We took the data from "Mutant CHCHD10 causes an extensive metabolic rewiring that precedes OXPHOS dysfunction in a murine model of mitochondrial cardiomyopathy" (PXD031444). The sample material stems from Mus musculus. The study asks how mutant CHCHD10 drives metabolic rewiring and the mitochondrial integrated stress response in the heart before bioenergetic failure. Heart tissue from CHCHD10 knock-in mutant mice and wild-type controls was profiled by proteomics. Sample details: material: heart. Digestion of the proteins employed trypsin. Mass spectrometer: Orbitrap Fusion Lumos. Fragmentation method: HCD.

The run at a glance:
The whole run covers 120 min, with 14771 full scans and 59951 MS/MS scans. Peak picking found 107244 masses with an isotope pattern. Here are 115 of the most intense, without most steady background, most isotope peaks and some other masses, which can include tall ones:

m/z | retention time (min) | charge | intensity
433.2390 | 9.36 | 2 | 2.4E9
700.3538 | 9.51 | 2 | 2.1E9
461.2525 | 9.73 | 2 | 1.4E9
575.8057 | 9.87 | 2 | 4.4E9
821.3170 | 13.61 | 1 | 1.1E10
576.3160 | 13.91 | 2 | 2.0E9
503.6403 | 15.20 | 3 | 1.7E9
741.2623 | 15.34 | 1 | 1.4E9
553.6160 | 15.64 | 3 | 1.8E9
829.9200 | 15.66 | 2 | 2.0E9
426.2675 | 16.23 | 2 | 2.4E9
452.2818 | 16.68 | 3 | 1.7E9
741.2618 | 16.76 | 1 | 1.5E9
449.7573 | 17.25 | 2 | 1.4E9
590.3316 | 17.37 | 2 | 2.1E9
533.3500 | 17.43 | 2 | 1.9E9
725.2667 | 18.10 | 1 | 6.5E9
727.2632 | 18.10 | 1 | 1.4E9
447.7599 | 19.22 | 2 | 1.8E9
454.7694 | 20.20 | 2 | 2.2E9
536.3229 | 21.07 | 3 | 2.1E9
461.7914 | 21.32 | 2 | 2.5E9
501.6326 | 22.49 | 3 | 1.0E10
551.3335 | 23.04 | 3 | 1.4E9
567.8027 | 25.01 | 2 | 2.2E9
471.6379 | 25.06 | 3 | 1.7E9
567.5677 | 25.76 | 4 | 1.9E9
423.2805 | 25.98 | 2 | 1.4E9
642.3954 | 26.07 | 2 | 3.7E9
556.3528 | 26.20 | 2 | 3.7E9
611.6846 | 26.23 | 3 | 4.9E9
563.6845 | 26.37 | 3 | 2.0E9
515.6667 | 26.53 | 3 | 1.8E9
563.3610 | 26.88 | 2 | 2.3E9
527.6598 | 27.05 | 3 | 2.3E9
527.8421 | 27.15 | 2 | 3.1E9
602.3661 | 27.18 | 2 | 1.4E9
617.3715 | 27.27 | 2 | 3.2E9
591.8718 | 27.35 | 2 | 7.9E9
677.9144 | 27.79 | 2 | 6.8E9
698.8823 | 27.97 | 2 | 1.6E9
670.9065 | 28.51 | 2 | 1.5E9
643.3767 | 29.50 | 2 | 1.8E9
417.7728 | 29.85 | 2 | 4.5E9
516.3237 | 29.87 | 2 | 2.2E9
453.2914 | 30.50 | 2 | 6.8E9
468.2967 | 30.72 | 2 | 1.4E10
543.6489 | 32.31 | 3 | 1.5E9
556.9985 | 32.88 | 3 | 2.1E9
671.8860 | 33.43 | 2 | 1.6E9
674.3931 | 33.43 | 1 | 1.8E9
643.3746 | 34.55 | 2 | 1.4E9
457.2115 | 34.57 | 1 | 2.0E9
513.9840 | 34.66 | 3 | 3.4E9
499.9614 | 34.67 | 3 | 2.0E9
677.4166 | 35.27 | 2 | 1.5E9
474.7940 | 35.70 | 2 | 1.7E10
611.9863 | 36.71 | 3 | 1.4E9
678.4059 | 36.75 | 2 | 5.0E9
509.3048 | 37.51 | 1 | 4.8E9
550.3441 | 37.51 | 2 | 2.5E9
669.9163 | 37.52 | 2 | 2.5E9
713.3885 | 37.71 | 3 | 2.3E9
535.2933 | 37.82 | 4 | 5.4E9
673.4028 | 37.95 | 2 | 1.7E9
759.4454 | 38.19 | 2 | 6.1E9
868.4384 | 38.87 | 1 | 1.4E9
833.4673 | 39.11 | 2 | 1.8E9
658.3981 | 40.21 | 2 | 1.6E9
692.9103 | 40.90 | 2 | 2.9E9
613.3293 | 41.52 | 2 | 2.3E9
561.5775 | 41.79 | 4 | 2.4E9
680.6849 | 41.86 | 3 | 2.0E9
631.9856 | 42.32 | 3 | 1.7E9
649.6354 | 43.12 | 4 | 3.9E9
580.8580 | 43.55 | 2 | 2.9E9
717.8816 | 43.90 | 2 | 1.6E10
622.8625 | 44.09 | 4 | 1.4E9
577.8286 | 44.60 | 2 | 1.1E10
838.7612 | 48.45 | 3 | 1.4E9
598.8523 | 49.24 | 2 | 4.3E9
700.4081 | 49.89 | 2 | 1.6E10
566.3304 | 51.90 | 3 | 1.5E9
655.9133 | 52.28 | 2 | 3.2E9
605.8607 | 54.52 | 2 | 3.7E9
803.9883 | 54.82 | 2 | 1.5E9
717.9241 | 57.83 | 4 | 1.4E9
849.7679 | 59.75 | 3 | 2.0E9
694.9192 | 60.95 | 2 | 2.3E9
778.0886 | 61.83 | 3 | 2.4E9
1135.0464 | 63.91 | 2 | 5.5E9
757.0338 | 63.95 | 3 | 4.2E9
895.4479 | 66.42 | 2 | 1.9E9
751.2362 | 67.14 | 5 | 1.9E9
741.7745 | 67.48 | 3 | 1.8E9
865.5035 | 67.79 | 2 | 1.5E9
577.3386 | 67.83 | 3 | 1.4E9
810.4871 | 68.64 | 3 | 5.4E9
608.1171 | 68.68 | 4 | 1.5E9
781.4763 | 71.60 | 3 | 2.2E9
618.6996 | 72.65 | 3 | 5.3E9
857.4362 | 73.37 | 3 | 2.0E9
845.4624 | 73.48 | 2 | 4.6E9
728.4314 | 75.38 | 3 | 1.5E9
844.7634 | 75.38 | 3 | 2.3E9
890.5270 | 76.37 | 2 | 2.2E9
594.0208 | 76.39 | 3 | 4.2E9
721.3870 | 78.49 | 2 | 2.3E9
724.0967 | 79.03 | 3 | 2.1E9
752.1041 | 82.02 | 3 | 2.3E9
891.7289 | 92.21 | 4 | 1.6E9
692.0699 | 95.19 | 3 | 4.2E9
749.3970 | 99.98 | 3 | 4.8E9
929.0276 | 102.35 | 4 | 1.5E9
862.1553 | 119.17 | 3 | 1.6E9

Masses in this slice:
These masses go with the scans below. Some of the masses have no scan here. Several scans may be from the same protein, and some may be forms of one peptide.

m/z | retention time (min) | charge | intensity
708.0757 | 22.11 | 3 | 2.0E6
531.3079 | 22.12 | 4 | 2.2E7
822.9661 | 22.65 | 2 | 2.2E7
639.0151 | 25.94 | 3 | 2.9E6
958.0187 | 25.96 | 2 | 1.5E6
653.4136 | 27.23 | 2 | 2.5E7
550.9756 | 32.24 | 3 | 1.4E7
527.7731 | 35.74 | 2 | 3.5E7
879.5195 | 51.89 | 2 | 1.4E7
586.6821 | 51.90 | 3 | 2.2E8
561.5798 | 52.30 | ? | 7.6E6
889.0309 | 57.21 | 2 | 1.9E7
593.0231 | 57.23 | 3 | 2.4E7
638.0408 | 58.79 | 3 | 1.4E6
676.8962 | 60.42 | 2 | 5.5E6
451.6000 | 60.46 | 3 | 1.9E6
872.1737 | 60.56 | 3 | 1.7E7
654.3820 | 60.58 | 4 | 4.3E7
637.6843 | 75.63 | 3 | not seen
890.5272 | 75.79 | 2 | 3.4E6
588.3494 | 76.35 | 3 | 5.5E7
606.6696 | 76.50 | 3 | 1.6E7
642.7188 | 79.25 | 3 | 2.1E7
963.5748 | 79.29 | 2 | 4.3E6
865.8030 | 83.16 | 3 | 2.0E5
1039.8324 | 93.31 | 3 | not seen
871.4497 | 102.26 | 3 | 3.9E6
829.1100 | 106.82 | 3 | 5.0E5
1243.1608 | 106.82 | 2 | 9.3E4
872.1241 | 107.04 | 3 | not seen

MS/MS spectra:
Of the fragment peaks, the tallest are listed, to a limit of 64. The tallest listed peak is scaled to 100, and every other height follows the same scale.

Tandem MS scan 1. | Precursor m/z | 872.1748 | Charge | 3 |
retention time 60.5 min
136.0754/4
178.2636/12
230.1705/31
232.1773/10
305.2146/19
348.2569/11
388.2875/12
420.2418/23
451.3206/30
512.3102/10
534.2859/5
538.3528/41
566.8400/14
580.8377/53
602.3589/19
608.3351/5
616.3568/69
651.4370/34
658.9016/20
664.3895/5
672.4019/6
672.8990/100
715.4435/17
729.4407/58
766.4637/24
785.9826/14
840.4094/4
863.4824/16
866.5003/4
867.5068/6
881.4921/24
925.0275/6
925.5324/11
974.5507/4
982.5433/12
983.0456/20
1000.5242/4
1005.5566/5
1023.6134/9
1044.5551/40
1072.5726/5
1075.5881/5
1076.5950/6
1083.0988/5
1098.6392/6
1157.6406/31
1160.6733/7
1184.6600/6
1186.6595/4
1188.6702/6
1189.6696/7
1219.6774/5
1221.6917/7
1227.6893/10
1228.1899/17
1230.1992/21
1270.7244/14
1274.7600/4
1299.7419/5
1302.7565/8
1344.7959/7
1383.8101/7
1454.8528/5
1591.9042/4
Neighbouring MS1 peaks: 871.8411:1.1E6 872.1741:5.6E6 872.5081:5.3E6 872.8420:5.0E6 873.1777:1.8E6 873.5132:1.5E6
Best candidate: [TMTpro]-DNGK[TMTpro]HALIIYDDLSK[TMTpro], 0.99
From: ATP synthase F(1) complex subunit alpha, mitochondrial (Atp5f1a, Q03265)
Ions assigned:
m/z 672.8990: b7++
m/z 616.3568: b6++
m/z 729.4407: b8++
m/z 580.8377: b5++
m/z 538.3528: y2+
m/z 1044.5551: y6+
m/z 651.4370: y3+
m/z 1157.6406: y7+
m/z 451.3206: y1+
m/z 881.4921: y5+
m/z 766.4637: y4+
m/z 420.2418: b1+
m/z 983.0456: b12++ M+1
m/z 305.2146: intact tag
m/z 863.4824: y5-H2O+
m/z 785.9826: b9++
m/z 1270.7244: y8+
m/z 982.5433: b12++
m/z 925.5324: b11++ M+1
m/z 512.3102: b4++
m/z 1023.6134: b4+
m/z 1383.8101: y9+
m/z 1160.6733: b5+
m/z 1344.7959: b7+
m/z 925.0275: b11++
m/z 867.5068: b10++
m/z 534.2859: b2+
m/z 1454.8528: y10+
m/z 664.3895: b7-NH3++
m/z 136.0754: Y immonium
m/z 866.5003: parent-NH3+++
m/z 1591.9042: y11+

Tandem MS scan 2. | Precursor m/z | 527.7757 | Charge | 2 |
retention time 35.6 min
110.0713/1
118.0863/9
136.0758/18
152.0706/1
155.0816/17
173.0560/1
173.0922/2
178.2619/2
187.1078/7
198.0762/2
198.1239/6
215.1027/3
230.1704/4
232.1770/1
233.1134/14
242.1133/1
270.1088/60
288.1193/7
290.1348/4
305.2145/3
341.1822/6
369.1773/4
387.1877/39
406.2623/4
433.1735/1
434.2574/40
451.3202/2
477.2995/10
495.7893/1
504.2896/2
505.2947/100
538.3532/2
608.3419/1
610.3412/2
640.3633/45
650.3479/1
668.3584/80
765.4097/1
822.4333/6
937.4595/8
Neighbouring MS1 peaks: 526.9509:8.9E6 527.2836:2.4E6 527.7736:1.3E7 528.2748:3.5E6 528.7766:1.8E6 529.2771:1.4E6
Best candidate: [TMTpro]-EAYPGDV, 0.99
From: ATP synthase F(1) complex subunit alpha, mitochondrial (Atp5f1a, Q03265)
Ions assigned:
m/z 505.2947: b2+
m/z 668.3584: b3+
m/z 270.1088: internal PGD
m/z 640.3633: a3+
m/z 434.2574: b1+
m/z 387.1877: y4+
m/z 136.0758: Y immonium
m/z 155.0816: internal PG
m/z 233.1134: y2+
m/z 477.2995: a2+
m/z 118.0863: y1+
m/z 937.4595: b6+
m/z 822.4333: b5+
m/z 406.2623: a1+
m/z 369.1773: y4-H2O+
m/z 290.1348: y3+
m/z 305.2145: intact tag
m/z 215.1027: y2-H2O+
m/z 173.0560: internal GD
m/z 765.4097: b4+
m/z 650.3479: b3-H2O+
m/z 433.1735: internal YPGD

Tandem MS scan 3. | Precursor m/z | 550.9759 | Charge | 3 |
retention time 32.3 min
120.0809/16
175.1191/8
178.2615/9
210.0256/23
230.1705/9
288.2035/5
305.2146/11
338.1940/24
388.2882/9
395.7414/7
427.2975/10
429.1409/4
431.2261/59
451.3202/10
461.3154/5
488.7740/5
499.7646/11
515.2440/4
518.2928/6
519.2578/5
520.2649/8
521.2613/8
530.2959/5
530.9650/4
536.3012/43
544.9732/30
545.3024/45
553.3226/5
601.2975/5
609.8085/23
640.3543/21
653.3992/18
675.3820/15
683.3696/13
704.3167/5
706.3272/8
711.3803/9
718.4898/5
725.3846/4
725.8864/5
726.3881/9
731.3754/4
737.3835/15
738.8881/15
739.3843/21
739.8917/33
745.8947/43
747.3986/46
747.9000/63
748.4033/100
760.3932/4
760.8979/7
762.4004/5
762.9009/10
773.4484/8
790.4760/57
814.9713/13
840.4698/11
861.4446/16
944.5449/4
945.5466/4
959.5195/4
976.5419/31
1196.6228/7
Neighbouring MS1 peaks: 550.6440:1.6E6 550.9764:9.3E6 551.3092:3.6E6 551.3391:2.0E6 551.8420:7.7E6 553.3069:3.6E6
Best candidate: none found

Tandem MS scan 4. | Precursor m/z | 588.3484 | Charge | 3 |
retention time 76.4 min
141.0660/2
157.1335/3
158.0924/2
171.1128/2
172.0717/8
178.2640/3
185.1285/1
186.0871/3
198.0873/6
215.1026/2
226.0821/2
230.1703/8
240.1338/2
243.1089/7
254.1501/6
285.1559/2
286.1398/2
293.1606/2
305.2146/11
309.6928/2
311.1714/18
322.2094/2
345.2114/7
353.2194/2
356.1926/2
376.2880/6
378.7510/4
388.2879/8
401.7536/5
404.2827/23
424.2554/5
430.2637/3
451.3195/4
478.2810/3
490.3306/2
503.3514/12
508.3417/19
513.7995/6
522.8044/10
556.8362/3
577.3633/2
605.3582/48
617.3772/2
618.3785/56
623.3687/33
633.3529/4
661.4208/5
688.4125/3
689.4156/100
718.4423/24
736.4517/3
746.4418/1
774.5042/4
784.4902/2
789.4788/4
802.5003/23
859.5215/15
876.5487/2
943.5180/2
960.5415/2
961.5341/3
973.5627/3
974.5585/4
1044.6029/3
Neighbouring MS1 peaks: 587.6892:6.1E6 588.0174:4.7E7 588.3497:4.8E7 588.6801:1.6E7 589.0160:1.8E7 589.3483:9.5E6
Best candidate: [TMTpro]-VVDALGN[Ammonia-loss]AIDGK[TMTpro], 0.50
From: ATP synthase F(1) complex subunit alpha, mitochondrial (Atp5f1a, Q03265), if the peptide is right
Ions assigned:
m/z 689.4156: b4+
m/z 618.3785: b3+
m/z 605.3582: y3-H2O+
m/z 623.3687: y3+
m/z 718.4423: y4-H2O+
m/z 802.5003: b5+
m/z 404.2827: b1+
m/z 508.3417: y2+
m/z 859.5215: b6+
m/z 503.3514: b2+
m/z 305.2146: intact tag
m/z 376.2880: a1+
m/z 661.4208: a4+
m/z 774.5042: a5+
m/z 789.4788: y5-H2O+
m/z 451.3195: y1+
m/z 157.1335: internal AL-CO
m/z 736.4517: y4+
m/z 961.5341: y7+
m/z 286.1398: internal VDA
m/z 226.0821: internal GN[Ammonia-loss]A
m/z 490.3306: y2-H2O+
m/z 943.5180: y7-H2O+
m/z 215.1026: internal VD
m/z 171.1128: internal LG
m/z 784.4902: b5-H2O+
m/z 185.1285: internal AL

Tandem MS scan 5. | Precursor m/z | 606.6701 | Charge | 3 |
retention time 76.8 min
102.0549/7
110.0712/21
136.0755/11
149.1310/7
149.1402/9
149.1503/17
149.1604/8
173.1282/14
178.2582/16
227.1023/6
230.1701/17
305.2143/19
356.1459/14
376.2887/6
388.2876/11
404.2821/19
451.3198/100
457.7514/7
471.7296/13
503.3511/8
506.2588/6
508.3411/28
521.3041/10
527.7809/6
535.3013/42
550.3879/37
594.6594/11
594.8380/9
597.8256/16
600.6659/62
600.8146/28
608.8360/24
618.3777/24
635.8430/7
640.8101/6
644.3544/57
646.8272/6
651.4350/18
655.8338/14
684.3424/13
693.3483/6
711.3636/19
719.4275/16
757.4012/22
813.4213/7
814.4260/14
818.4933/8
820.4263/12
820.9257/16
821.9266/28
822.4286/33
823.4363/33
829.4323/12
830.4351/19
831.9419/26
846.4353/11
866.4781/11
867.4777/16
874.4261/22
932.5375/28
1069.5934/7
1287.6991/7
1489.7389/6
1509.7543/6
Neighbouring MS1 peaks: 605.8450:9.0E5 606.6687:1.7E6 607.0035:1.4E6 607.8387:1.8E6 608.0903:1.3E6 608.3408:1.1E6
Best candidate: [TMTpro]-VVDALGNAIDGK[TMTpro] + a calcium ion in place of two protons (+37.947 Da) (site open), 0.40
From: ATP synthase F(1) complex subunit alpha, mitochondrial (Atp5f1a, Q03265), if the peptide is right
Ions assigned:
m/z 451.3198: y1+
m/z 600.6659: parent-H2O+++
m/z 508.3411: y2+
m/z 600.8146: y9++
m/z 618.3777: b3+
m/z 404.2821: b1+
m/z 305.2143: intact tag
m/z 471.7296: y6-NH3++
m/z 503.3511: b2+
m/z 376.2887: a1+

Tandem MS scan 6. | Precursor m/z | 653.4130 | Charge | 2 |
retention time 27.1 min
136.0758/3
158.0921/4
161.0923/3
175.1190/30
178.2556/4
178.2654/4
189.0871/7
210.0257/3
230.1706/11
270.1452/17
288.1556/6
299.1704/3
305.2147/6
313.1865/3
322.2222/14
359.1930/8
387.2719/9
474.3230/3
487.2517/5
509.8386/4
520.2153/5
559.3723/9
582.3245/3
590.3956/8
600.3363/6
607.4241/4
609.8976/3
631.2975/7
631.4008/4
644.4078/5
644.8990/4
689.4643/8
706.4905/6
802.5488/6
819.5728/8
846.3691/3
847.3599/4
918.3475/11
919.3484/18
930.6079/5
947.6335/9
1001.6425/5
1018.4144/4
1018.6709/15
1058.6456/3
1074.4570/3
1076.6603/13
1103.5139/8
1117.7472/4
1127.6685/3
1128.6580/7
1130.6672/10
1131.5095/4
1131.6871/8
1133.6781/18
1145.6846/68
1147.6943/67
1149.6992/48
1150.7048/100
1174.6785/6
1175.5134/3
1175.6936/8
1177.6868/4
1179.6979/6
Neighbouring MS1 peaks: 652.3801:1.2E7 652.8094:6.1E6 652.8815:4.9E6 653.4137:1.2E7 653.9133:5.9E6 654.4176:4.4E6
Best candidate: STVAQLVK[TMTpro]R, 0.99
From: ATP synthase F(1) complex subunit alpha, mitochondrial (Atp5f1a, Q03265)
Ions assigned:
m/z 175.1190: y1+
m/z 270.1452: b3-H2O+
m/z 1018.6709: y6+
m/z 947.6335: y5+
m/z 559.3723: y7++
m/z 689.4643: y3-NH3+
m/z 590.3956: y2-NH3+
m/z 359.1930: b4+
m/z 819.5728: y4+
m/z 189.0871: b2+
m/z 706.4905: y3+
m/z 288.1556: b3+
m/z 600.3363: b6+
m/z 802.5488: y4-NH3+
m/z 305.2147: intact tag
m/z 644.4078: parent-H2O++
m/z 1001.6425: y6-NH3+
m/z 487.2517: b5+
m/z 930.6079: y5-NH3+
m/z 509.8386: y6++
m/z 607.4241: y2+
m/z 1117.7472: y7+
m/z 158.0921: y1-NH3+
m/z 644.8990: parent-NH3++
m/z 299.1704: internal VAQ
m/z 582.3245: b6-H2O+
m/z 313.1865: internal AQL
m/z 609.8976: y8++
m/z 474.3230: y5++
m/z 161.0923: a2+

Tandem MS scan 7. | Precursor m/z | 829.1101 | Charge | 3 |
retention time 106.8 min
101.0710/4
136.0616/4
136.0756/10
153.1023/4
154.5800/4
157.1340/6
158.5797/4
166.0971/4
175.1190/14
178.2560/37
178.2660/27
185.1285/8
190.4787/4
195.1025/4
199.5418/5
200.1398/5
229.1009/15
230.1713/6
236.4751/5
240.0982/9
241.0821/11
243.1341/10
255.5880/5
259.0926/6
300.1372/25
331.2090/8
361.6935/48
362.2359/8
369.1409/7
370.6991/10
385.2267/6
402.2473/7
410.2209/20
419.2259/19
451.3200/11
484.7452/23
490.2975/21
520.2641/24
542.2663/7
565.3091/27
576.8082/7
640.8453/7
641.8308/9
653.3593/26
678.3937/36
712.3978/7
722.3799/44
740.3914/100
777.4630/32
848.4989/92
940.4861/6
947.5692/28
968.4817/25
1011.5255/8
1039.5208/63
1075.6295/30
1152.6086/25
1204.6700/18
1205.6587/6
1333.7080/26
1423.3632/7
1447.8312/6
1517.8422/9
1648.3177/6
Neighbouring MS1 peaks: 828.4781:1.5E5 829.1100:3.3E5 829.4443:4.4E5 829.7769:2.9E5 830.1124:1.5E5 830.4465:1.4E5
Best candidate: [TMTpro]-GQYSPMAIEEQVAVIYAGVR, 0.99
From: ATP synthase F(1) complex subunit alpha, mitochondrial (Atp5f1a, Q03265)
Ions assigned:
m/z 740.3914: b4+
m/z 848.4989: y8+
m/z 1039.5208: b7+
m/z 722.3799: b4-H2O+
m/z 678.3937: y6+
m/z 777.4630: y7+
m/z 1075.6295: y10+
m/z 947.5692: y9+
m/z 565.3091: y5+
m/z 1333.7080: y12+
m/z 653.3593: b3+
m/z 300.1372: internal PMA
m/z 1152.6086: b8+
m/z 968.4817: b6+
m/z 490.2975: b2+
m/z 1204.6700: y11+
m/z 229.1009: internal PM
m/z 175.1190: y1+
m/z 241.0821: internal EE-H2O
m/z 136.0756: Y immonium
m/z 243.1341: internal IE
m/z 1517.8422: y14+
m/z 1011.5255: a7+
m/z 185.1285: internal AI
m/z 331.2090: y3+
m/z 362.2359: b1+
m/z 542.2663: internal PMAIE
m/z 712.3978: a4+
m/z 402.2473: y4+
m/z 940.4861: a6+
m/z 157.1340: internal AI-CO
m/z 259.0926: internal EE
m/z 101.0710: Q immonium

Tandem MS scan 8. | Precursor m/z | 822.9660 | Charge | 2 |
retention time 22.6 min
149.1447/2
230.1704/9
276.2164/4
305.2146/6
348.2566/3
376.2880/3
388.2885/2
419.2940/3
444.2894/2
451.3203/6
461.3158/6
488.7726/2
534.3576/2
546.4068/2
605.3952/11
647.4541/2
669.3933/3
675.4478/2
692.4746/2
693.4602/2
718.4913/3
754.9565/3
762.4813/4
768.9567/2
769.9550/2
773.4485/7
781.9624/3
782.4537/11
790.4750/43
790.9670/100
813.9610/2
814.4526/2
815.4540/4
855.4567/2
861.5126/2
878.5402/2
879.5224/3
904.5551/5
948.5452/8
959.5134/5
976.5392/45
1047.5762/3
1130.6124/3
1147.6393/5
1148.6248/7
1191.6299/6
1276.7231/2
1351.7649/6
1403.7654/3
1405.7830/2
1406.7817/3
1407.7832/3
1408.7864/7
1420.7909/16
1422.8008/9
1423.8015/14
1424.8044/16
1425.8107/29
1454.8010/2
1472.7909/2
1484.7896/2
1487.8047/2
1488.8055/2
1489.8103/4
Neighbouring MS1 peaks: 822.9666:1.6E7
Best candidate: [TMTpro]-RLTDADAM[Oxidation]K[TMTpro], 0.99
From: ATP synthase F(1) complex subunit alpha, mitochondrial (Atp5f1a, Q03265)
Ions assigned:
m/z 790.9670: parent-CH4SO++
m/z 976.5392: b6+
m/z 790.4750: b4+
m/z 605.3952: y3-CH4SO+
m/z 948.5452: a6+
m/z 773.4485: b4-NH3+
m/z 451.3203: y1+
m/z 461.3158: b1+
m/z 305.2146: intact tag
m/z 959.5134: b6-NH3+
m/z 762.4813: a4+
m/z 1130.6124: b8-CH4SO+
m/z 669.3933: y3+
m/z 1047.5762: b7+
m/z 813.9610: parent-H2O++
m/z 861.5126: b5+
m/z 814.4526: parent-NH3++
m/z 534.3576: y2-CH4SO+
m/z 855.4567: y5+
m/z 675.4478: b3+
m/z 488.7726: b6++
m/z 546.4068: a2+
m/z 647.4541: a3+

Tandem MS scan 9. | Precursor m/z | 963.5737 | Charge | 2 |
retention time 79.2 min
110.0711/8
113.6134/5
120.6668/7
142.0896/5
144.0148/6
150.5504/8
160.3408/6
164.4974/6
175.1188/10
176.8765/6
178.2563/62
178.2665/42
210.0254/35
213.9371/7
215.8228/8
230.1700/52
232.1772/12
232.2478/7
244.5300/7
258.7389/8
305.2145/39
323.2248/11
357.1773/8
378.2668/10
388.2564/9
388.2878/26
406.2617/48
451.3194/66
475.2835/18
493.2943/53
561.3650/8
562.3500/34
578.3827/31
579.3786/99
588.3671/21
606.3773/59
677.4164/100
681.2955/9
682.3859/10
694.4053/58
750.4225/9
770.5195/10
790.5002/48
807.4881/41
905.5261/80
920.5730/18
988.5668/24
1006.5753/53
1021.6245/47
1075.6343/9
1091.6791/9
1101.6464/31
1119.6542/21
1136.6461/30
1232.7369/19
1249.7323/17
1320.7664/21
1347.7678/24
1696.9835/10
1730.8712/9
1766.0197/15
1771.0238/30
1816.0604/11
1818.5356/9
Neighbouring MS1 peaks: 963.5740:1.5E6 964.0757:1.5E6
Best candidate: [TMTpro]-TSIAIDTIIN[Deamidated]QK[TMTpro], 0.99
From: ATP synthase F(1) complex subunit alpha, mitochondrial (Atp5f1a, Q03265)
Ions assigned:
m/z 677.4164: b4+
m/z 579.3786: y2+
m/z 905.5261: b6+
m/z 451.3194: y1+
m/z 606.3773: b3+
m/z 694.4053: y3+
m/z 493.2943: b2+
m/z 1006.5753: b7+
m/z 406.2617: b1+
m/z 790.5002: b5+
m/z 1021.6245: y6+
m/z 807.4881: y4+
m/z 305.2145: intact tag
m/z 562.3500: y2-NH3+
m/z 1101.6464: b8-H2O+
m/z 578.3827: a3+
m/z 1136.6461: y7+
m/z 1347.7678: b10+
m/z 988.5668: b7-H2O+
m/z 1119.6542: b8+
m/z 1320.7664: y9+
m/z 588.3671: b3-H2O+
m/z 1232.7369: b9+
m/z 475.2835: b2-H2O+
m/z 920.5730: y5+
m/z 1249.7323: y8+
m/z 378.2668: a1+
m/z 357.1773: internal IN[Deamidated]Q
m/z 561.3650: y2-H2O+

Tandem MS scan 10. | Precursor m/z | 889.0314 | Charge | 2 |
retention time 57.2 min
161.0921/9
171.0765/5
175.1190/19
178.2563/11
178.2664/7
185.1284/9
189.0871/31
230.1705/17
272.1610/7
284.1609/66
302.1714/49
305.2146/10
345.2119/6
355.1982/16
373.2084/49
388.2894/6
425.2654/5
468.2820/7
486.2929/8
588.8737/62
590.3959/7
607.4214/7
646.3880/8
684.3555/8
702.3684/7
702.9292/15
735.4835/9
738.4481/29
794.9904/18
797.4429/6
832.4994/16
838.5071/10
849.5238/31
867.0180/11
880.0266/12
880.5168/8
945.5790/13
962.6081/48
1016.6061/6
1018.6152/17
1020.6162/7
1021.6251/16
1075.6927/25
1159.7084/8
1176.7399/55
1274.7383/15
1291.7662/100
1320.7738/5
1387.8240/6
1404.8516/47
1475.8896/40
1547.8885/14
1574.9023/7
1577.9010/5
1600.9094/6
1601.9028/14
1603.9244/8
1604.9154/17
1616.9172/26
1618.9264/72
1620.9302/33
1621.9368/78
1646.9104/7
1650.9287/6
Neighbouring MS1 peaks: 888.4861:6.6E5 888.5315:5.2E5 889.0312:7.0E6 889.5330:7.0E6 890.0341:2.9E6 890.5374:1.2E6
Best candidate: TSIAIDTIINQK[TMTpro]R, 0.99
From: ATP synthase F(1) complex subunit alpha, mitochondrial (Atp5f1a, Q03265)
Ions assigned:
m/z 1291.7662: y8+
m/z 284.1609: b3-H2O+
m/z 588.8737: y7++
m/z 1176.7399: y7+
m/z 302.1714: b3+
m/z 373.2084: b4+
m/z 962.6081: y5+
m/z 1404.8516: y9+
m/z 1475.8896: y10+
m/z 189.0871: b2+
m/z 849.5238: y4+
m/z 738.4481: y10++
m/z 1075.6927: y6+
m/z 175.1190: y1+
m/z 794.9904: y11++
m/z 832.4994: y4-NH3+
m/z 355.1982: b4-H2O+
m/z 702.9292: y9++
m/z 1274.7383: y8-NH3+
m/z 945.5790: y5-NH3+
m/z 880.0266: parent-H2O++
m/z 305.2146: intact tag
m/z 838.5071: y12++
m/z 161.0921: a2+
m/z 735.4835: y3+
m/z 185.1284: internal IA
m/z 880.5168: parent-NH3++
m/z 646.3880: y8++
m/z 1159.7084: y7-NH3+
m/z 684.3555: b7-H2O+
m/z 486.2929: b5+
m/z 607.4214: y2+
m/z 702.3684: b7+
m/z 272.1610: internal SIA
m/z 468.2820: b5-H2O+
m/z 590.3959: y2-NH3+
m/z 797.4429: b8-H2O+
m/z 345.2119: a4+
m/z 1387.8240: y9-NH3+
m/z 171.0765: b2-H2O+

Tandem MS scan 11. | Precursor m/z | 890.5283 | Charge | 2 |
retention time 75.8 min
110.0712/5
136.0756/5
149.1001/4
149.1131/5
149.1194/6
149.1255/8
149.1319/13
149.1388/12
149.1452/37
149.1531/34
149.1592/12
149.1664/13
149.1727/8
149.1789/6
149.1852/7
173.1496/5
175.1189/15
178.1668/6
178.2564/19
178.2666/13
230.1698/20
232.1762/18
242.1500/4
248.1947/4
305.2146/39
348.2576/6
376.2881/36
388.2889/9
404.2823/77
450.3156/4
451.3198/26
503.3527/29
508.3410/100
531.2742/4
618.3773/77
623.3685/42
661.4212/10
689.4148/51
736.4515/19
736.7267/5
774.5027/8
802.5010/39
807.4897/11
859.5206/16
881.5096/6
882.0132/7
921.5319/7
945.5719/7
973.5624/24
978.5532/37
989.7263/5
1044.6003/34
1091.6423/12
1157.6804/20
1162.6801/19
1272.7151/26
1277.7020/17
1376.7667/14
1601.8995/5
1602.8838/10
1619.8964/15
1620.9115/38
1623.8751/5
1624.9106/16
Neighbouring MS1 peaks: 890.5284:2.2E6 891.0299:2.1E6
Best candidate: [TMTpro]-VVDALGNAIDGK[TMTpro], 0.99
From: ATP synthase F(1) complex subunit alpha, mitochondrial (Atp5f1a, Q03265)
Ions assigned:
m/z 508.3410: y2+
m/z 404.2823: b1+
m/z 618.3773: b3+
m/z 689.4148: b4+
m/z 623.3685: y3+
m/z 802.5010: b5+
m/z 305.2146: intact tag
m/z 978.5532: y7+
m/z 376.2881: a1+
m/z 1044.6003: b8+
m/z 503.3527: b2+
m/z 1272.7151: b10+
m/z 451.3198: y1+
m/z 973.5624: b7+
m/z 1157.6804: b9+
m/z 736.4515: y4+
m/z 1162.6801: y9+
m/z 1277.7020: y10+
m/z 859.5206: b6+
m/z 1376.7667: y11+
m/z 1091.6423: y8+
m/z 807.4897: y5+
m/z 661.4212: a4+
m/z 774.5027: a5+
m/z 945.5719: a7+
m/z 882.0132: parent-NH3++
m/z 921.5319: y6+
m/z 242.1500: internal ALG

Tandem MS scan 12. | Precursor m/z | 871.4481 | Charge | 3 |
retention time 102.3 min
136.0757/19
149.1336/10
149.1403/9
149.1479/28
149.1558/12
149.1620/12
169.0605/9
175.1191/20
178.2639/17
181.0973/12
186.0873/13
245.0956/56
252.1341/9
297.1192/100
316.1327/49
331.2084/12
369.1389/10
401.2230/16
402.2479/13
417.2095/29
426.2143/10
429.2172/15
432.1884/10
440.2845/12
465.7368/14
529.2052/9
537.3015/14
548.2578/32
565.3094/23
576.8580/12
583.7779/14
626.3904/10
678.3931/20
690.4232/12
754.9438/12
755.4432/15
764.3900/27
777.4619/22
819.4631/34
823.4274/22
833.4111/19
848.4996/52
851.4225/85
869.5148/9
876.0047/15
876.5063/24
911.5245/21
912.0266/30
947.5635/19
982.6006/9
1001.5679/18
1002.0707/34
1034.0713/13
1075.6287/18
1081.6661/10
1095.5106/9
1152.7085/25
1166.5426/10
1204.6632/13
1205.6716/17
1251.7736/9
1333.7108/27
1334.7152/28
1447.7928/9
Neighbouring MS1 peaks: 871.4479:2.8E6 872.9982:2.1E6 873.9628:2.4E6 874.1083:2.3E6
Best candidate: [TMTpro]-Q[Ammonia-loss]GQYSPM[Oxidation]AIEEQVAVIYAGVR, 0.35; or [TMTpro]-QGQ[Ammonia-loss]YSPM[Oxidation]AIEEQVAVIYAGVR, 0.35; or [TMTpro]-Q[Ammonia-loss]GQYSP[Oxidation]MAIEEQVAVIYAGVR, 0.05
Same sequence; the site is what is uncertain.
From: ATP synthase F(1) complex subunit alpha, mitochondrial (Atp5f1a, Q03265), if the peptide is right
Ions assigned, taking the likeliest candidate:
m/z 851.4225: b5+
m/z 848.4996: y8+
m/z 316.1327: internal PM[Oxidation]A
m/z 1334.7152: y12+ M+1
m/z 1333.7108: y12+
m/z 764.3900: b4+
m/z 565.3094: y5+
m/z 823.4274: a5+
m/z 777.4619: y7+
m/z 175.1191: y1+
m/z 678.3931: y6+
m/z 947.5635: y9+
m/z 833.4111: b5-H2O+
m/z 136.0757: Y immonium
m/z 1075.6287: y10+
m/z 1205.6716: y11+ M+1
m/z 429.2172: internal PM[Oxidation]AI
m/z 1204.6632: y11+
m/z 402.2479: y4+
m/z 331.2084: y3+
m/z 1166.5426: b8+
m/z 1095.5106: b7+

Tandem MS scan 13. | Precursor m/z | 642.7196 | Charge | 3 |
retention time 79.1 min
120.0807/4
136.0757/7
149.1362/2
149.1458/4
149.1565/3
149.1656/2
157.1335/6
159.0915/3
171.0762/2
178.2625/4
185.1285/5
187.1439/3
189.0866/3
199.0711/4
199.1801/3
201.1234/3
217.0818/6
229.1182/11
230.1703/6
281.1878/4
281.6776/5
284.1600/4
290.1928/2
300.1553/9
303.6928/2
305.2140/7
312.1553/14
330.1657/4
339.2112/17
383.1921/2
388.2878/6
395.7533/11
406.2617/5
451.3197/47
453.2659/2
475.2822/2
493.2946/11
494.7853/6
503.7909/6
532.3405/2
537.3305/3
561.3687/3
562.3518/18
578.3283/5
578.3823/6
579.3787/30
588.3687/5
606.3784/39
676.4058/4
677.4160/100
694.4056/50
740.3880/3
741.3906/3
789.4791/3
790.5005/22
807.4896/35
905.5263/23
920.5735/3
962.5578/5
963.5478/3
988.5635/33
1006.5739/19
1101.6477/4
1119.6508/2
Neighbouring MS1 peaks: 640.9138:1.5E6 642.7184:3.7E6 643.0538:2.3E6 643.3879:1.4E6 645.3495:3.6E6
Same neutral mass as scan 9, at another charge and at about the same time. The peaks in common include scan 9's b6+, b7+, b8+, y1+, y2+, y3+, y4+ and y5+.
Best candidate: [TMTpro]-TSIAIDTIIN[Deamidated]QK[TMTpro], 0.99
From: ATP synthase F(1) complex subunit alpha, mitochondrial (Atp5f1a, Q03265)
Ions assigned:
m/z 677.4160: b4+
m/z 694.4056: y3+
m/z 451.3197: y1+
m/z 606.3784: b3+
m/z 807.4896: y4+
m/z 988.5635: b7-H2O+
m/z 579.3787: y2+
m/z 905.5263: b6+
m/z 790.5005: b5+
m/z 1006.5739: b7+
m/z 562.3518: y2-NH3+
m/z 312.1553: internal IDT-H2O
m/z 493.2946: b2+
m/z 229.1182: internal ID
m/z 300.1553: internal AID
m/z 305.2140: intact tag
m/z 157.1335: internal IA-CO
m/z 578.3823: a3+
m/z 217.0818: internal DT
m/z 185.1285: internal IA
m/z 406.2617: b1+
m/z 588.3687: b3-H2O+
m/z 281.6776: y2-NH3++
m/z 199.0711: internal DT-H2O
m/z 1101.6477: b8-H2O+
m/z 330.1657: internal IDT
m/z 561.3687: y2-H2O+
m/z 920.5735: y5+
m/z 789.4791: y4-H2O+
m/z 189.0866: internal DT-CO
m/z 201.1234: internal SI
m/z 290.1928: y2++
m/z 1119.6508: b8+
m/z 475.2822: b2-H2O+

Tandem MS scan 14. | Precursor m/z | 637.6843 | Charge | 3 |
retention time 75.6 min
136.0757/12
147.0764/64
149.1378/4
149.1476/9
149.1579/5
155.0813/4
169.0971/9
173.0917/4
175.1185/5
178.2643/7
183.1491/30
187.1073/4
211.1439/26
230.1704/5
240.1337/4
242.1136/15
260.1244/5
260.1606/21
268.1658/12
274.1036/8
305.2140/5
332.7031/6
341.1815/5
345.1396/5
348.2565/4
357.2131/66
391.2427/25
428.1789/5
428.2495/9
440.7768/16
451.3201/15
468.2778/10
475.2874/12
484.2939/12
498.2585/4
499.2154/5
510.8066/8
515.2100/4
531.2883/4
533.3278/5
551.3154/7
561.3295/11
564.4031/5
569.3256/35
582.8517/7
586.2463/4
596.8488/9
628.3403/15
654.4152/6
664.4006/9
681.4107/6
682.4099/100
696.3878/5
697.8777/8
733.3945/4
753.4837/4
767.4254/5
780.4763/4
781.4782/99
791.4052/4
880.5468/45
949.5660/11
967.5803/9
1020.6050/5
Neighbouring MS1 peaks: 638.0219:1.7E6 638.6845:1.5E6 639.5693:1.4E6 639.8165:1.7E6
Best candidate: [TMTpro]-YTIVVSATASDAAPLQ, 0.99
From: ATP synthase F(1) complex subunit alpha, mitochondrial (Atp5f1a, Q03265)
Ions assigned:
m/z 682.4099: b3+
m/z 781.4782: b4+
m/z 357.2131: y3+
m/z 147.0764: y1+
m/z 880.5468: b5+
m/z 569.3256: b2+
m/z 183.1491: internal PL-CO
m/z 211.1439: internal PL
m/z 260.1606: y2+
m/z 242.1136: internal SAT-H2O
m/z 136.0757: Y immonium
m/z 949.5660: b6-H2O+
m/z 468.2778: b1+
m/z 428.2495: y4+
m/z 967.5803: b6+
m/z 169.0971: internal AP
m/z 664.4006: b3-H2O+
m/z 274.1036: internal ASD
m/z 551.3154: b2-H2O+
m/z 654.4152: a3+
m/z 1020.6050: b7-H2O+
m/z 260.1244: internal SAT
m/z 345.1396: internal ASDA
m/z 305.2140: intact tag
m/z 187.1073: internal VS
m/z 753.4837: a4+
m/z 173.0917: internal AT
m/z 155.0813: internal AT-H2O
m/z 240.1337: internal AAP

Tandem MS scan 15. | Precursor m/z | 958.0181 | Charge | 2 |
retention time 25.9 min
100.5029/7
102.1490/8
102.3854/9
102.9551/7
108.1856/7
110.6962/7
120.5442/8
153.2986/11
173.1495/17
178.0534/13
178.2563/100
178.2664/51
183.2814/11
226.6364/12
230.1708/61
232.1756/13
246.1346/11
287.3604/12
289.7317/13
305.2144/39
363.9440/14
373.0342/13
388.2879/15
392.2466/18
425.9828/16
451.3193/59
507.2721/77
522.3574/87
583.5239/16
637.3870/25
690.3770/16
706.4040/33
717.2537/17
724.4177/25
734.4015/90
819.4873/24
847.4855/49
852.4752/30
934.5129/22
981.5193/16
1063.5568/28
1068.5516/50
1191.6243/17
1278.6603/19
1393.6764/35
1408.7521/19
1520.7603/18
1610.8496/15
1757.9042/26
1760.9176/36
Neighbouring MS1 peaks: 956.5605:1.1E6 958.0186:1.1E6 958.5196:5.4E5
Best candidate: [TMTpro]-SDGK[Acetyl]ISEQSDAK[TMTpro], 0.90
From: ATP synthase F(1) complex subunit alpha, mitochondrial (Atp5f1a, Q03265)
Ions assigned:
m/z 734.4015: b4+
m/z 522.3574: y2+
m/z 507.2721: b2+
m/z 451.3193: y1+
m/z 1068.5516: y7+
m/z 847.4855: b5+
m/z 305.2144: intact tag
m/z 1393.6764: b10+
m/z 706.4040: y4-H2O+
m/z 852.4752: y5+
m/z 1063.5568: b7+
m/z 724.4177: y4+
m/z 637.3870: y3+
m/z 819.4873: a5+
m/z 934.5129: b6+
m/z 1408.7521: y10+
m/z 1278.6603: b9+
m/z 392.2466: b1+
m/z 1191.6243: b8+
m/z 981.5193: y6+

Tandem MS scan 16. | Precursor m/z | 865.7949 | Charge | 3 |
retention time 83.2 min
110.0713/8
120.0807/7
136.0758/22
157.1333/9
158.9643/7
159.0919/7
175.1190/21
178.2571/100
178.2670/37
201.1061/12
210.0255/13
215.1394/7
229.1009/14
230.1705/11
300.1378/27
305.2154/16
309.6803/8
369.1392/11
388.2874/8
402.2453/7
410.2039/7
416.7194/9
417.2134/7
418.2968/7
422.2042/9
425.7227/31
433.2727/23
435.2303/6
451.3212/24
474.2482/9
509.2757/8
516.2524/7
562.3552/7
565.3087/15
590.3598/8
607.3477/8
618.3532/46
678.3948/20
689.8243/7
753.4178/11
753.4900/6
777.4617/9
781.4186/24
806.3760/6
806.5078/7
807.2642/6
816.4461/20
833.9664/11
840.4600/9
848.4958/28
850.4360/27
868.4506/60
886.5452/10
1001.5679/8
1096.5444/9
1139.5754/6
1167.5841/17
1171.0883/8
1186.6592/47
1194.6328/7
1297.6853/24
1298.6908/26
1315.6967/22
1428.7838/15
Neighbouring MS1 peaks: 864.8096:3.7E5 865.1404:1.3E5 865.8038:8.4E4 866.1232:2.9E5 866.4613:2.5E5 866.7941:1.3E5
Relative to scan 7, this peptide measures about 110.05 Da heavier. Recurring here: that scan's y1+, y4+, y5+, y6+, y7+ and y8+.
Best candidate: [TMTpro]-QGQYSPMAIEE[Dehydrated]QVAVIYAGVR, 0.85
From: ATP synthase F(1) complex subunit alpha, mitochondrial (Atp5f1a, Q03265)
Ions assigned:
m/z 868.4506: b5+
m/z 1186.6592: y11+
m/z 618.3532: b3+
m/z 848.4958: y8+
m/z 850.4360: b5-H2O+
m/z 300.1378: internal PMA
m/z 1298.6908: y12-H2O+ M+1
m/z 1297.6853: y12-H2O+
m/z 781.4186: b4+
m/z 433.2727: b1+
m/z 1315.6967: y12+
m/z 136.0758: Y immonium
m/z 175.1190: y1+
m/z 678.3948: y6+
m/z 1167.5841: b8+
m/z 305.2154: intact tag
m/z 1428.7838: y13+
m/z 565.3087: y5+
m/z 229.1009: internal PM
m/z 201.1061: internal PM-CO
m/z 753.4178: a4+
m/z 369.1392: internal EE[Dehydrated]Q
m/z 777.4617: y7+
m/z 1096.5444: b7+
m/z 590.3598: a3+
m/z 410.2039: internal E[Dehydrated]QVA
m/z 402.2453: y4+

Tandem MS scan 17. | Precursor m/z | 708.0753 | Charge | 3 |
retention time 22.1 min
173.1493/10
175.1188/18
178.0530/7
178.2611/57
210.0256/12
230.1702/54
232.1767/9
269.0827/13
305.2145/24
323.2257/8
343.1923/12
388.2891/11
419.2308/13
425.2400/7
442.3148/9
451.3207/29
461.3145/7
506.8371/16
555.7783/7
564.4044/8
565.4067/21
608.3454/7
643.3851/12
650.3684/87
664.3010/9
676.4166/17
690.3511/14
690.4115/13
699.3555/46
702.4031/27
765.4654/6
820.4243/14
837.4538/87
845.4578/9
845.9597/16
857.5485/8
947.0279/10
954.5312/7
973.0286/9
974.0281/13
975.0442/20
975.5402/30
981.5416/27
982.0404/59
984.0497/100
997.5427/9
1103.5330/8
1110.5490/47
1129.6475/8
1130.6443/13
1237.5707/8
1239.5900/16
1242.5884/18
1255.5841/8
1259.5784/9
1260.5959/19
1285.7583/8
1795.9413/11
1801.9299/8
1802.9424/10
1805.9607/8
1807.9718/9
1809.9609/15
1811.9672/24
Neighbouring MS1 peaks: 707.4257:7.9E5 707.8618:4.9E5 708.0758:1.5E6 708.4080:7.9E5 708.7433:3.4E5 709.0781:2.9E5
Best candidate: [TMTpro]-RFNDGTDEK[TMTpro]K[TMTpro], 0.99
From: ATP synthase F(1) complex subunit alpha, mitochondrial (Atp5f1a, Q03265)
Ions assigned:
m/z 837.4538: b4+
m/z 1110.5490: b7+
m/z 451.3207: y1+
m/z 702.4031: parent-NH3+++
m/z 305.2145: intact tag
m/z 506.8371: y3++
m/z 1239.5900: b8+
m/z 820.4243: b4-NH3+
m/z 419.2308: b4++
m/z 643.3851: y6++
m/z 442.3148: y2++
m/z 1285.7583: y6+
m/z 555.7783: b7++
m/z 461.3145: b1+

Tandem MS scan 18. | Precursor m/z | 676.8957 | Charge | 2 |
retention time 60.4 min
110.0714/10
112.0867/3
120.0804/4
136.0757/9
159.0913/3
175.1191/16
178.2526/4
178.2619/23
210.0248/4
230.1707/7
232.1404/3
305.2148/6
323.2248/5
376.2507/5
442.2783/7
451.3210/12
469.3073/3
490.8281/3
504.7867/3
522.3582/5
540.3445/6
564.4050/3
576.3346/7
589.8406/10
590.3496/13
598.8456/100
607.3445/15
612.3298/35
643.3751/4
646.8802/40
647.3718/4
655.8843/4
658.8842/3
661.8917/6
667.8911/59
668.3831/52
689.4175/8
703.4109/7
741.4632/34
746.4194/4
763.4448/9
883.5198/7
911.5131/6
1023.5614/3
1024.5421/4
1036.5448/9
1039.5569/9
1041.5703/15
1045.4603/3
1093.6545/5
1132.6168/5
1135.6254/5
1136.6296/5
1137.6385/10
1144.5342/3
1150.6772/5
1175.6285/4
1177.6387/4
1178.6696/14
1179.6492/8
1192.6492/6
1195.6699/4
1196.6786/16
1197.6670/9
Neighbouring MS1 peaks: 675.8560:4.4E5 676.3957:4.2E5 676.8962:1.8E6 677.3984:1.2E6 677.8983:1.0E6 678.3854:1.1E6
Best candidate: [TMTpro]-AVDSLVPIGR and a sodium ion in place of a proton (+21.982 Da), position not fixed by the fragments, 0.90
From: ATP synthase F(1) complex subunit alpha, mitochondrial (Atp5f1a, Q03265)
Ions assigned:
m/z 667.8911: parent-H2O++
m/z 668.3831: parent-NH3++
m/z 612.3298: b3+
m/z 741.4632: y7+
m/z 175.1191: y1+
m/z 1178.6696: b9+
m/z 883.5198: a6+
m/z 442.2783: y4+
m/z 305.2148: intact tag
m/z 911.5131: b6+
m/z 376.2507: b1+
m/z 1150.6772: a9+
m/z 232.1404: y2+
m/z 112.0867: R-NH3 immonium

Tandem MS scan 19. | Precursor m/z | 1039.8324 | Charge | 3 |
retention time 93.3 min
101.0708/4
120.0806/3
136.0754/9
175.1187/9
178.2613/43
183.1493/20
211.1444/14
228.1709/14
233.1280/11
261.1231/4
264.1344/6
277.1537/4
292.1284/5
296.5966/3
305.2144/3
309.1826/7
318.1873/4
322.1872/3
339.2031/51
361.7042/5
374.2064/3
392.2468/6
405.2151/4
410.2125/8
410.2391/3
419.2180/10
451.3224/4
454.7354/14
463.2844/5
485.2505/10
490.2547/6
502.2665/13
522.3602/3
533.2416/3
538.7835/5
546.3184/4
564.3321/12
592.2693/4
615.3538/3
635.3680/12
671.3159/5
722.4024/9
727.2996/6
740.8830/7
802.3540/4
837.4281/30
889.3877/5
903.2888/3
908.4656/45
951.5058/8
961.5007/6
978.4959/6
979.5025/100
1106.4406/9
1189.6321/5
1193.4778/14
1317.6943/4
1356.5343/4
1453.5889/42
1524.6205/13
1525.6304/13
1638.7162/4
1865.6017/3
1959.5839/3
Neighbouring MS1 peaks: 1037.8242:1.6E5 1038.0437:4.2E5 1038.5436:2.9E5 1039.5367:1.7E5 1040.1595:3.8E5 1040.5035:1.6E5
Best candidate: [TMTpro]-SATASDAAPLQYLAPYSGC[Carbamidomethyl]SMGEYFR, 0.99
From: ATP synthase F(1) complex subunit alpha, mitochondrial (Atp5f1a, Q03265)
Ions assigned:
m/z 979.5025: b8+
m/z 339.2031: internal PLQ
m/z 908.4656: b7+
m/z 1453.5889: y12+
m/z 837.4281: b6+
m/z 183.1493: internal PL-CO
m/z 1193.4778: y10+
m/z 211.1444: internal PL
m/z 1525.6304: y13+ M+1
m/z 502.2665: internal PLQY
m/z 1524.6205: y13+
m/z 635.3680: b4+
m/z 564.3321: b3+
m/z 233.1280: internal PY-CO
m/z 485.2505: y3+
m/z 722.4024: b5+
m/z 136.0754: Y immonium
m/z 175.1187: y1+
m/z 1106.4406: y9+
m/z 951.5058: a8+
m/z 264.1344: internal QY-CO
m/z 392.2468: b1+
m/z 961.5007: b8-H2O+
m/z 727.2996: y12++
m/z 463.2844: b2+
m/z 292.1284: internal QY
m/z 889.3877: y7+
m/z 1189.6321: b10+
m/z 671.3159: y5+
m/z 101.0708: Q immonium
m/z 261.1231: internal PY
m/z 802.3540: y6+
m/z 405.2151: internal LQY
m/z 1356.5343: y11+
m/z 1317.6943: b11+
m/z 277.1537: internal YL
m/z 546.3184: b3-H2O+
m/z 410.2391: internal APLQ
m/z 322.1872: y2+
m/z 305.2144: intact tag
m/z 120.0806: F immonium
m/z 615.3538: internal PLQYL

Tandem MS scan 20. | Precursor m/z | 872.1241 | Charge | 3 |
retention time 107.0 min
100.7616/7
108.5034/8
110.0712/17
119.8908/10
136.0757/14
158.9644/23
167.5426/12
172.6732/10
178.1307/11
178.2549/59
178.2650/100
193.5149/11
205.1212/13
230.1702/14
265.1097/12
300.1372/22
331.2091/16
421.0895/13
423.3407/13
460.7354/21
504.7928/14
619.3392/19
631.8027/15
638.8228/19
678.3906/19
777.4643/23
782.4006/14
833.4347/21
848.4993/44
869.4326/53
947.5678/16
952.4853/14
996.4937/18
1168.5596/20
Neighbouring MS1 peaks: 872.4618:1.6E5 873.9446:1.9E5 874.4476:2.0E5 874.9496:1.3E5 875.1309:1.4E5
Best candidate: [TMTpro]-Q[Deamidated]GQYSPMAIEEQVAVIYAGVR, 0.50; or [TMTpro]-QGQ[Deamidated]YSPMAIEEQVAVIYAGVR, 0.40
Same sequence; the site is what is uncertain.
From: ATP synthase F(1) complex subunit alpha, mitochondrial (Atp5f1a, Q03265)
Ions assigned, taking the likeliest candidate:
m/z 869.4326: b5+
m/z 848.4993: y8+
m/z 777.4643: y7+
m/z 300.1372: internal PMA
m/z 1168.5596: b8+
m/z 678.3906: y6+
m/z 619.3392: b3+
m/z 947.5678: y9+
m/z 331.2091: y3+
m/z 782.4006: b4+
m/z 136.0757: Y immonium

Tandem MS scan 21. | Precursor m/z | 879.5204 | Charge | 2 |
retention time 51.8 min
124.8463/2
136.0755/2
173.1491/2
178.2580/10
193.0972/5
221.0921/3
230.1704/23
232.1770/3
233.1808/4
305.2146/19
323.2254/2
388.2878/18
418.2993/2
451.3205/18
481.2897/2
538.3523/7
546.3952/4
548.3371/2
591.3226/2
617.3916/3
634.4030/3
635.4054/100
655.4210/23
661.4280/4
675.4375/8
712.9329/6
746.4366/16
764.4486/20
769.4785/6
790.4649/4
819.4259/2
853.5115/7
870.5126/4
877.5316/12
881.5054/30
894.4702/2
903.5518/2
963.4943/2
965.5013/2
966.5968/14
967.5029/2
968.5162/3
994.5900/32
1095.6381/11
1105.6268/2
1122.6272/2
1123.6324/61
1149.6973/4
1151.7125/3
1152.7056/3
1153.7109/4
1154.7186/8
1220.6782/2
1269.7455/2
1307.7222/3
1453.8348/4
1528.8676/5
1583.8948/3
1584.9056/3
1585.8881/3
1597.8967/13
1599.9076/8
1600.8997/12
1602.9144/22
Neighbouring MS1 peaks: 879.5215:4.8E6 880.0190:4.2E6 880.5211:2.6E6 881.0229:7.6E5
Best candidate: GYLDK[TMTpro]LEPSK[TMTpro], 0.99
From: ATP synthase F(1) complex subunit alpha, mitochondrial (Atp5f1a, Q03265)
Ions assigned:
m/z 635.4054: y3+
m/z 1123.6324: b7+
m/z 994.5900: b6+
m/z 881.5054: b5+
m/z 655.4210: y6++
m/z 764.4486: y4+
m/z 305.2146: intact tag
m/z 451.3205: y1+
m/z 746.4366: y4-H2O+
m/z 966.5968: a6+
m/z 877.5316: y5+
m/z 1095.6381: a7+
m/z 675.4375: internal K[TMTpro]LE
m/z 538.3523: y2+
m/z 853.5115: a5+
m/z 769.4785: y8++
m/z 712.9329: y7++
m/z 193.0972: a2+
m/z 870.5126: parent-H2O++
m/z 790.4649: internal DK[TMTpro]LE
m/z 546.3952: internal K[TMTpro]L
m/z 617.3916: y3-H2O+
m/z 1307.7222: b9+
m/z 221.0921: b2+
m/z 548.3371: internal DK[TMTpro]
m/z 136.0755: Y immonium
m/z 1105.6268: b7-H2O+
m/z 1220.6782: b8+

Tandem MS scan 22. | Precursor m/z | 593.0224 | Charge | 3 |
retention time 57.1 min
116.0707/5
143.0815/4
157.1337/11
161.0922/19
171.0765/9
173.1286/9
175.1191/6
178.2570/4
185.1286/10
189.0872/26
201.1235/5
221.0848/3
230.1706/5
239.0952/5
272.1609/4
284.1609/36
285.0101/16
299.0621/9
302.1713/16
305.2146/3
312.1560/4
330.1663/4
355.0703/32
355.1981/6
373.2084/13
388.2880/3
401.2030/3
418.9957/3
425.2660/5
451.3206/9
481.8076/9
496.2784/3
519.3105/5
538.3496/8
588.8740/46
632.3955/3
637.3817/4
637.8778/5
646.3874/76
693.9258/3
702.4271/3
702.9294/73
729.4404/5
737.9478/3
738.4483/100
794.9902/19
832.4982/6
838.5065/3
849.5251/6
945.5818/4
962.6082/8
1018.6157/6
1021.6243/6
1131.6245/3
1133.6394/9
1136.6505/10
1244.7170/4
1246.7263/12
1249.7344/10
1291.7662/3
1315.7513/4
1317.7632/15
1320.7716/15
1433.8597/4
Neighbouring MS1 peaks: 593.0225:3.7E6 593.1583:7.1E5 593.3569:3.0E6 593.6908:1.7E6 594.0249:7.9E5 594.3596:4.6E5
The same neutral mass as scan 10, in a different charge state and at about the same time. Recurring here: scan 10's y5+, y7++, y8+, y8++, y9++, y10++, y11++ and y12++.
Best candidate: TSIAIDTIINQK[TMTpro]R, 0.99
From: ATP synthase F(1) complex subunit alpha, mitochondrial (Atp5f1a, Q03265)
Ions assigned:
m/z 738.4483: y10++
m/z 646.3874: y8++
m/z 702.9294: y9++
m/z 588.8740: y7++
m/z 284.1609: b3-H2O+
m/z 189.0872: b2+
m/z 794.9902: y11++
m/z 161.0922: a2+
m/z 302.1713: b3+
m/z 373.2084: b4+
m/z 157.1337: internal IA-CO
m/z 185.1286: internal IA
m/z 171.0765: b2-H2O+
m/z 173.1286: internal SI-CO
m/z 481.8076: y5++
m/z 538.3496: y6++
m/z 962.6082: y5+
m/z 849.5251: y4+
m/z 355.1981: b4-H2O+
m/z 175.1191: y1+
m/z 832.4982: y4-NH3+
m/z 425.2660: y4++
m/z 729.4404: y10-H2O++
m/z 201.1235: internal SI
m/z 637.8778: y8-NH3++
m/z 312.1560: internal IDT-H2O
m/z 330.1663: internal IDT
m/z 272.1609: internal SIA
m/z 945.5818: y5-NH3+
m/z 637.3817: y8-H2O++
m/z 305.2146: intact tag
m/z 838.5065: y12++
m/z 401.2030: internal AIDT
m/z 693.9258: y9-H2O++
m/z 1291.7662: y8+

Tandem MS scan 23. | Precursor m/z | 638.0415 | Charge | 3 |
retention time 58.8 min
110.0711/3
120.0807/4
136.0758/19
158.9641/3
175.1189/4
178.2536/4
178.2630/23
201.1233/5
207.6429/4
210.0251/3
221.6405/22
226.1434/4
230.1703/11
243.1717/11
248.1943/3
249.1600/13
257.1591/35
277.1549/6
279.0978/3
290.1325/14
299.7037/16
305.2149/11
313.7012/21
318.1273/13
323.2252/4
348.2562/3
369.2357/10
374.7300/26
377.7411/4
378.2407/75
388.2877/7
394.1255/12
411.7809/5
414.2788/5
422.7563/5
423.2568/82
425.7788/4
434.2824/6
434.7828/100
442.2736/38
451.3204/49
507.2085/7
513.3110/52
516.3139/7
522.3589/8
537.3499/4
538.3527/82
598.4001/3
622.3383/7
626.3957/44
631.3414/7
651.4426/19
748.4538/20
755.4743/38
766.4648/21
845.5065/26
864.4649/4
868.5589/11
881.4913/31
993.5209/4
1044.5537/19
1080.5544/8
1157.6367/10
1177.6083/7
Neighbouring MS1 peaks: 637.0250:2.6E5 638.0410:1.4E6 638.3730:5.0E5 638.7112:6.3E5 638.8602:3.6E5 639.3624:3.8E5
Best candidate: not identified

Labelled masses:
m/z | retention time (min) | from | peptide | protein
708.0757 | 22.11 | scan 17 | [TMTpro]-RFNDGTDEK[TMTpro]K[TMTpro] | Atp5f1a
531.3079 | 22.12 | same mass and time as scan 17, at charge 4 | [TMTpro]-RFNDGTDEK[TMTpro]K[TMTpro] | Atp5f1a
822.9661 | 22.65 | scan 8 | [TMTpro]-RLTDADAM[Oxidation]K[TMTpro] | Atp5f1a
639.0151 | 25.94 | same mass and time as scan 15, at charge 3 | [TMTpro]-SDGK[Acetyl]ISEQSDAK[TMTpro] | Atp5f1a
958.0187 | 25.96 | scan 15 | [TMTpro]-SDGK[Acetyl]ISEQSDAK[TMTpro] | Atp5f1a
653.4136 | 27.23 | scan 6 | STVAQLVK[TMTpro]R | Atp5f1a
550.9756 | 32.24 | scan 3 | no label | -
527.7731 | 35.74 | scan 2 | [TMTpro]-EAYPGDV | Atp5f1a
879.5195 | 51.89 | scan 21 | GYLDK[TMTpro]LEPSK[TMTpro] | Atp5f1a
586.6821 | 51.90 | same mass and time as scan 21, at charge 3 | GYLDK[TMTpro]LEPSK[TMTpro] | Atp5f1a
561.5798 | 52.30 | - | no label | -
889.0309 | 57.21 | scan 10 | TSIAIDTIINQK[TMTpro]R | Atp5f1a
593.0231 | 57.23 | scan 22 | TSIAIDTIINQK[TMTpro]R | Atp5f1a
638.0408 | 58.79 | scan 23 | no label | -
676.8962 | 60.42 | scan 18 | [TMTpro]-AVDSLVPIGR plus a sodium ion in place of a proton (+21.982 Da), site not determined | Atp5f1a
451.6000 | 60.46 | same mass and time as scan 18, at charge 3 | [TMTpro]-AVDSLVPIGR + a sodium ion in place of a proton (+21.982 Da) (site open) | Atp5f1a
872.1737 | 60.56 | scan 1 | [TMTpro]-DNGK[TMTpro]HALIIYDDLSK[TMTpro] | Atp5f1a
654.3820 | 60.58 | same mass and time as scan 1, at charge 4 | [TMTpro]-DNGK[TMTpro]HALIIYDDLSK[TMTpro] | Atp5f1a
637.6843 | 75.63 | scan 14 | [TMTpro]-YTIVVSATASDAAPLQ | Atp5f1a
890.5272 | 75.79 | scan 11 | [TMTpro]-VVDALGNAIDGK[TMTpro] | Atp5f1a
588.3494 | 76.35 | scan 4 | [TMTpro]-VVDALGN[Ammonia-loss]AIDGK[TMTpro] (only a guess) | Atp5f1a, if the peptide is right
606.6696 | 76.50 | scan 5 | [TMTpro]-VVDALGNAIDGK[TMTpro] plus a calcium ion in place of two protons (+37.947 Da), site not determined (only a guess) | Atp5f1a, if the peptide is right
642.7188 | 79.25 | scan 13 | [TMTpro]-TSIAIDTIIN[Deamidated]QK[TMTpro] | Atp5f1a
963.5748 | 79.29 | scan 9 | [TMTpro]-TSIAIDTIIN[Deamidated]QK[TMTpro] | Atp5f1a
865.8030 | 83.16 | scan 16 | [TMTpro]-QGQYSPMAIEE[Dehydrated]QVAVIYAGVR | Atp5f1a
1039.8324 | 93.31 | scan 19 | [TMTpro]-SATASDAAPLQYLAPYSGC[Carbamidomethyl]SMGEYFR | Atp5f1a
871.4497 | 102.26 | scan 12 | [TMTpro]-Q[Ammonia-loss]GQYSPM[Oxidation]AIEEQVAVIYAGVR (only a guess) | Atp5f1a, if the peptide is right
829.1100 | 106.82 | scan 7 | [TMTpro]-GQYSPMAIEEQVAVIYAGVR | Atp5f1a
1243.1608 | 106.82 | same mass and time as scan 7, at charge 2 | [TMTpro]-GQYSPMAIEEQVAVIYAGVR | Atp5f1a
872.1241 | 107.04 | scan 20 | [TMTpro]-Q[Deamidated]GQYSPMAIEEQVAVIYAGVR (site uncertain) | Atp5f1a

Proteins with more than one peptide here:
- Scans 1, 2, 6, 7, 8, 9, 10, 11, 13, 14, 15, 16, 17, 18, 19, 20, 21 and 22: 15 peptides of ATP synthase F(1) complex subunit alpha, mitochondrial (Atp5f1a, Q03265). These scans cover residues 150-161, 195-204, 219-240, 254-316, 335-341, 473-503 and 528-539 of its 553 residues. Scans 4, 5 and 12 may belong here too.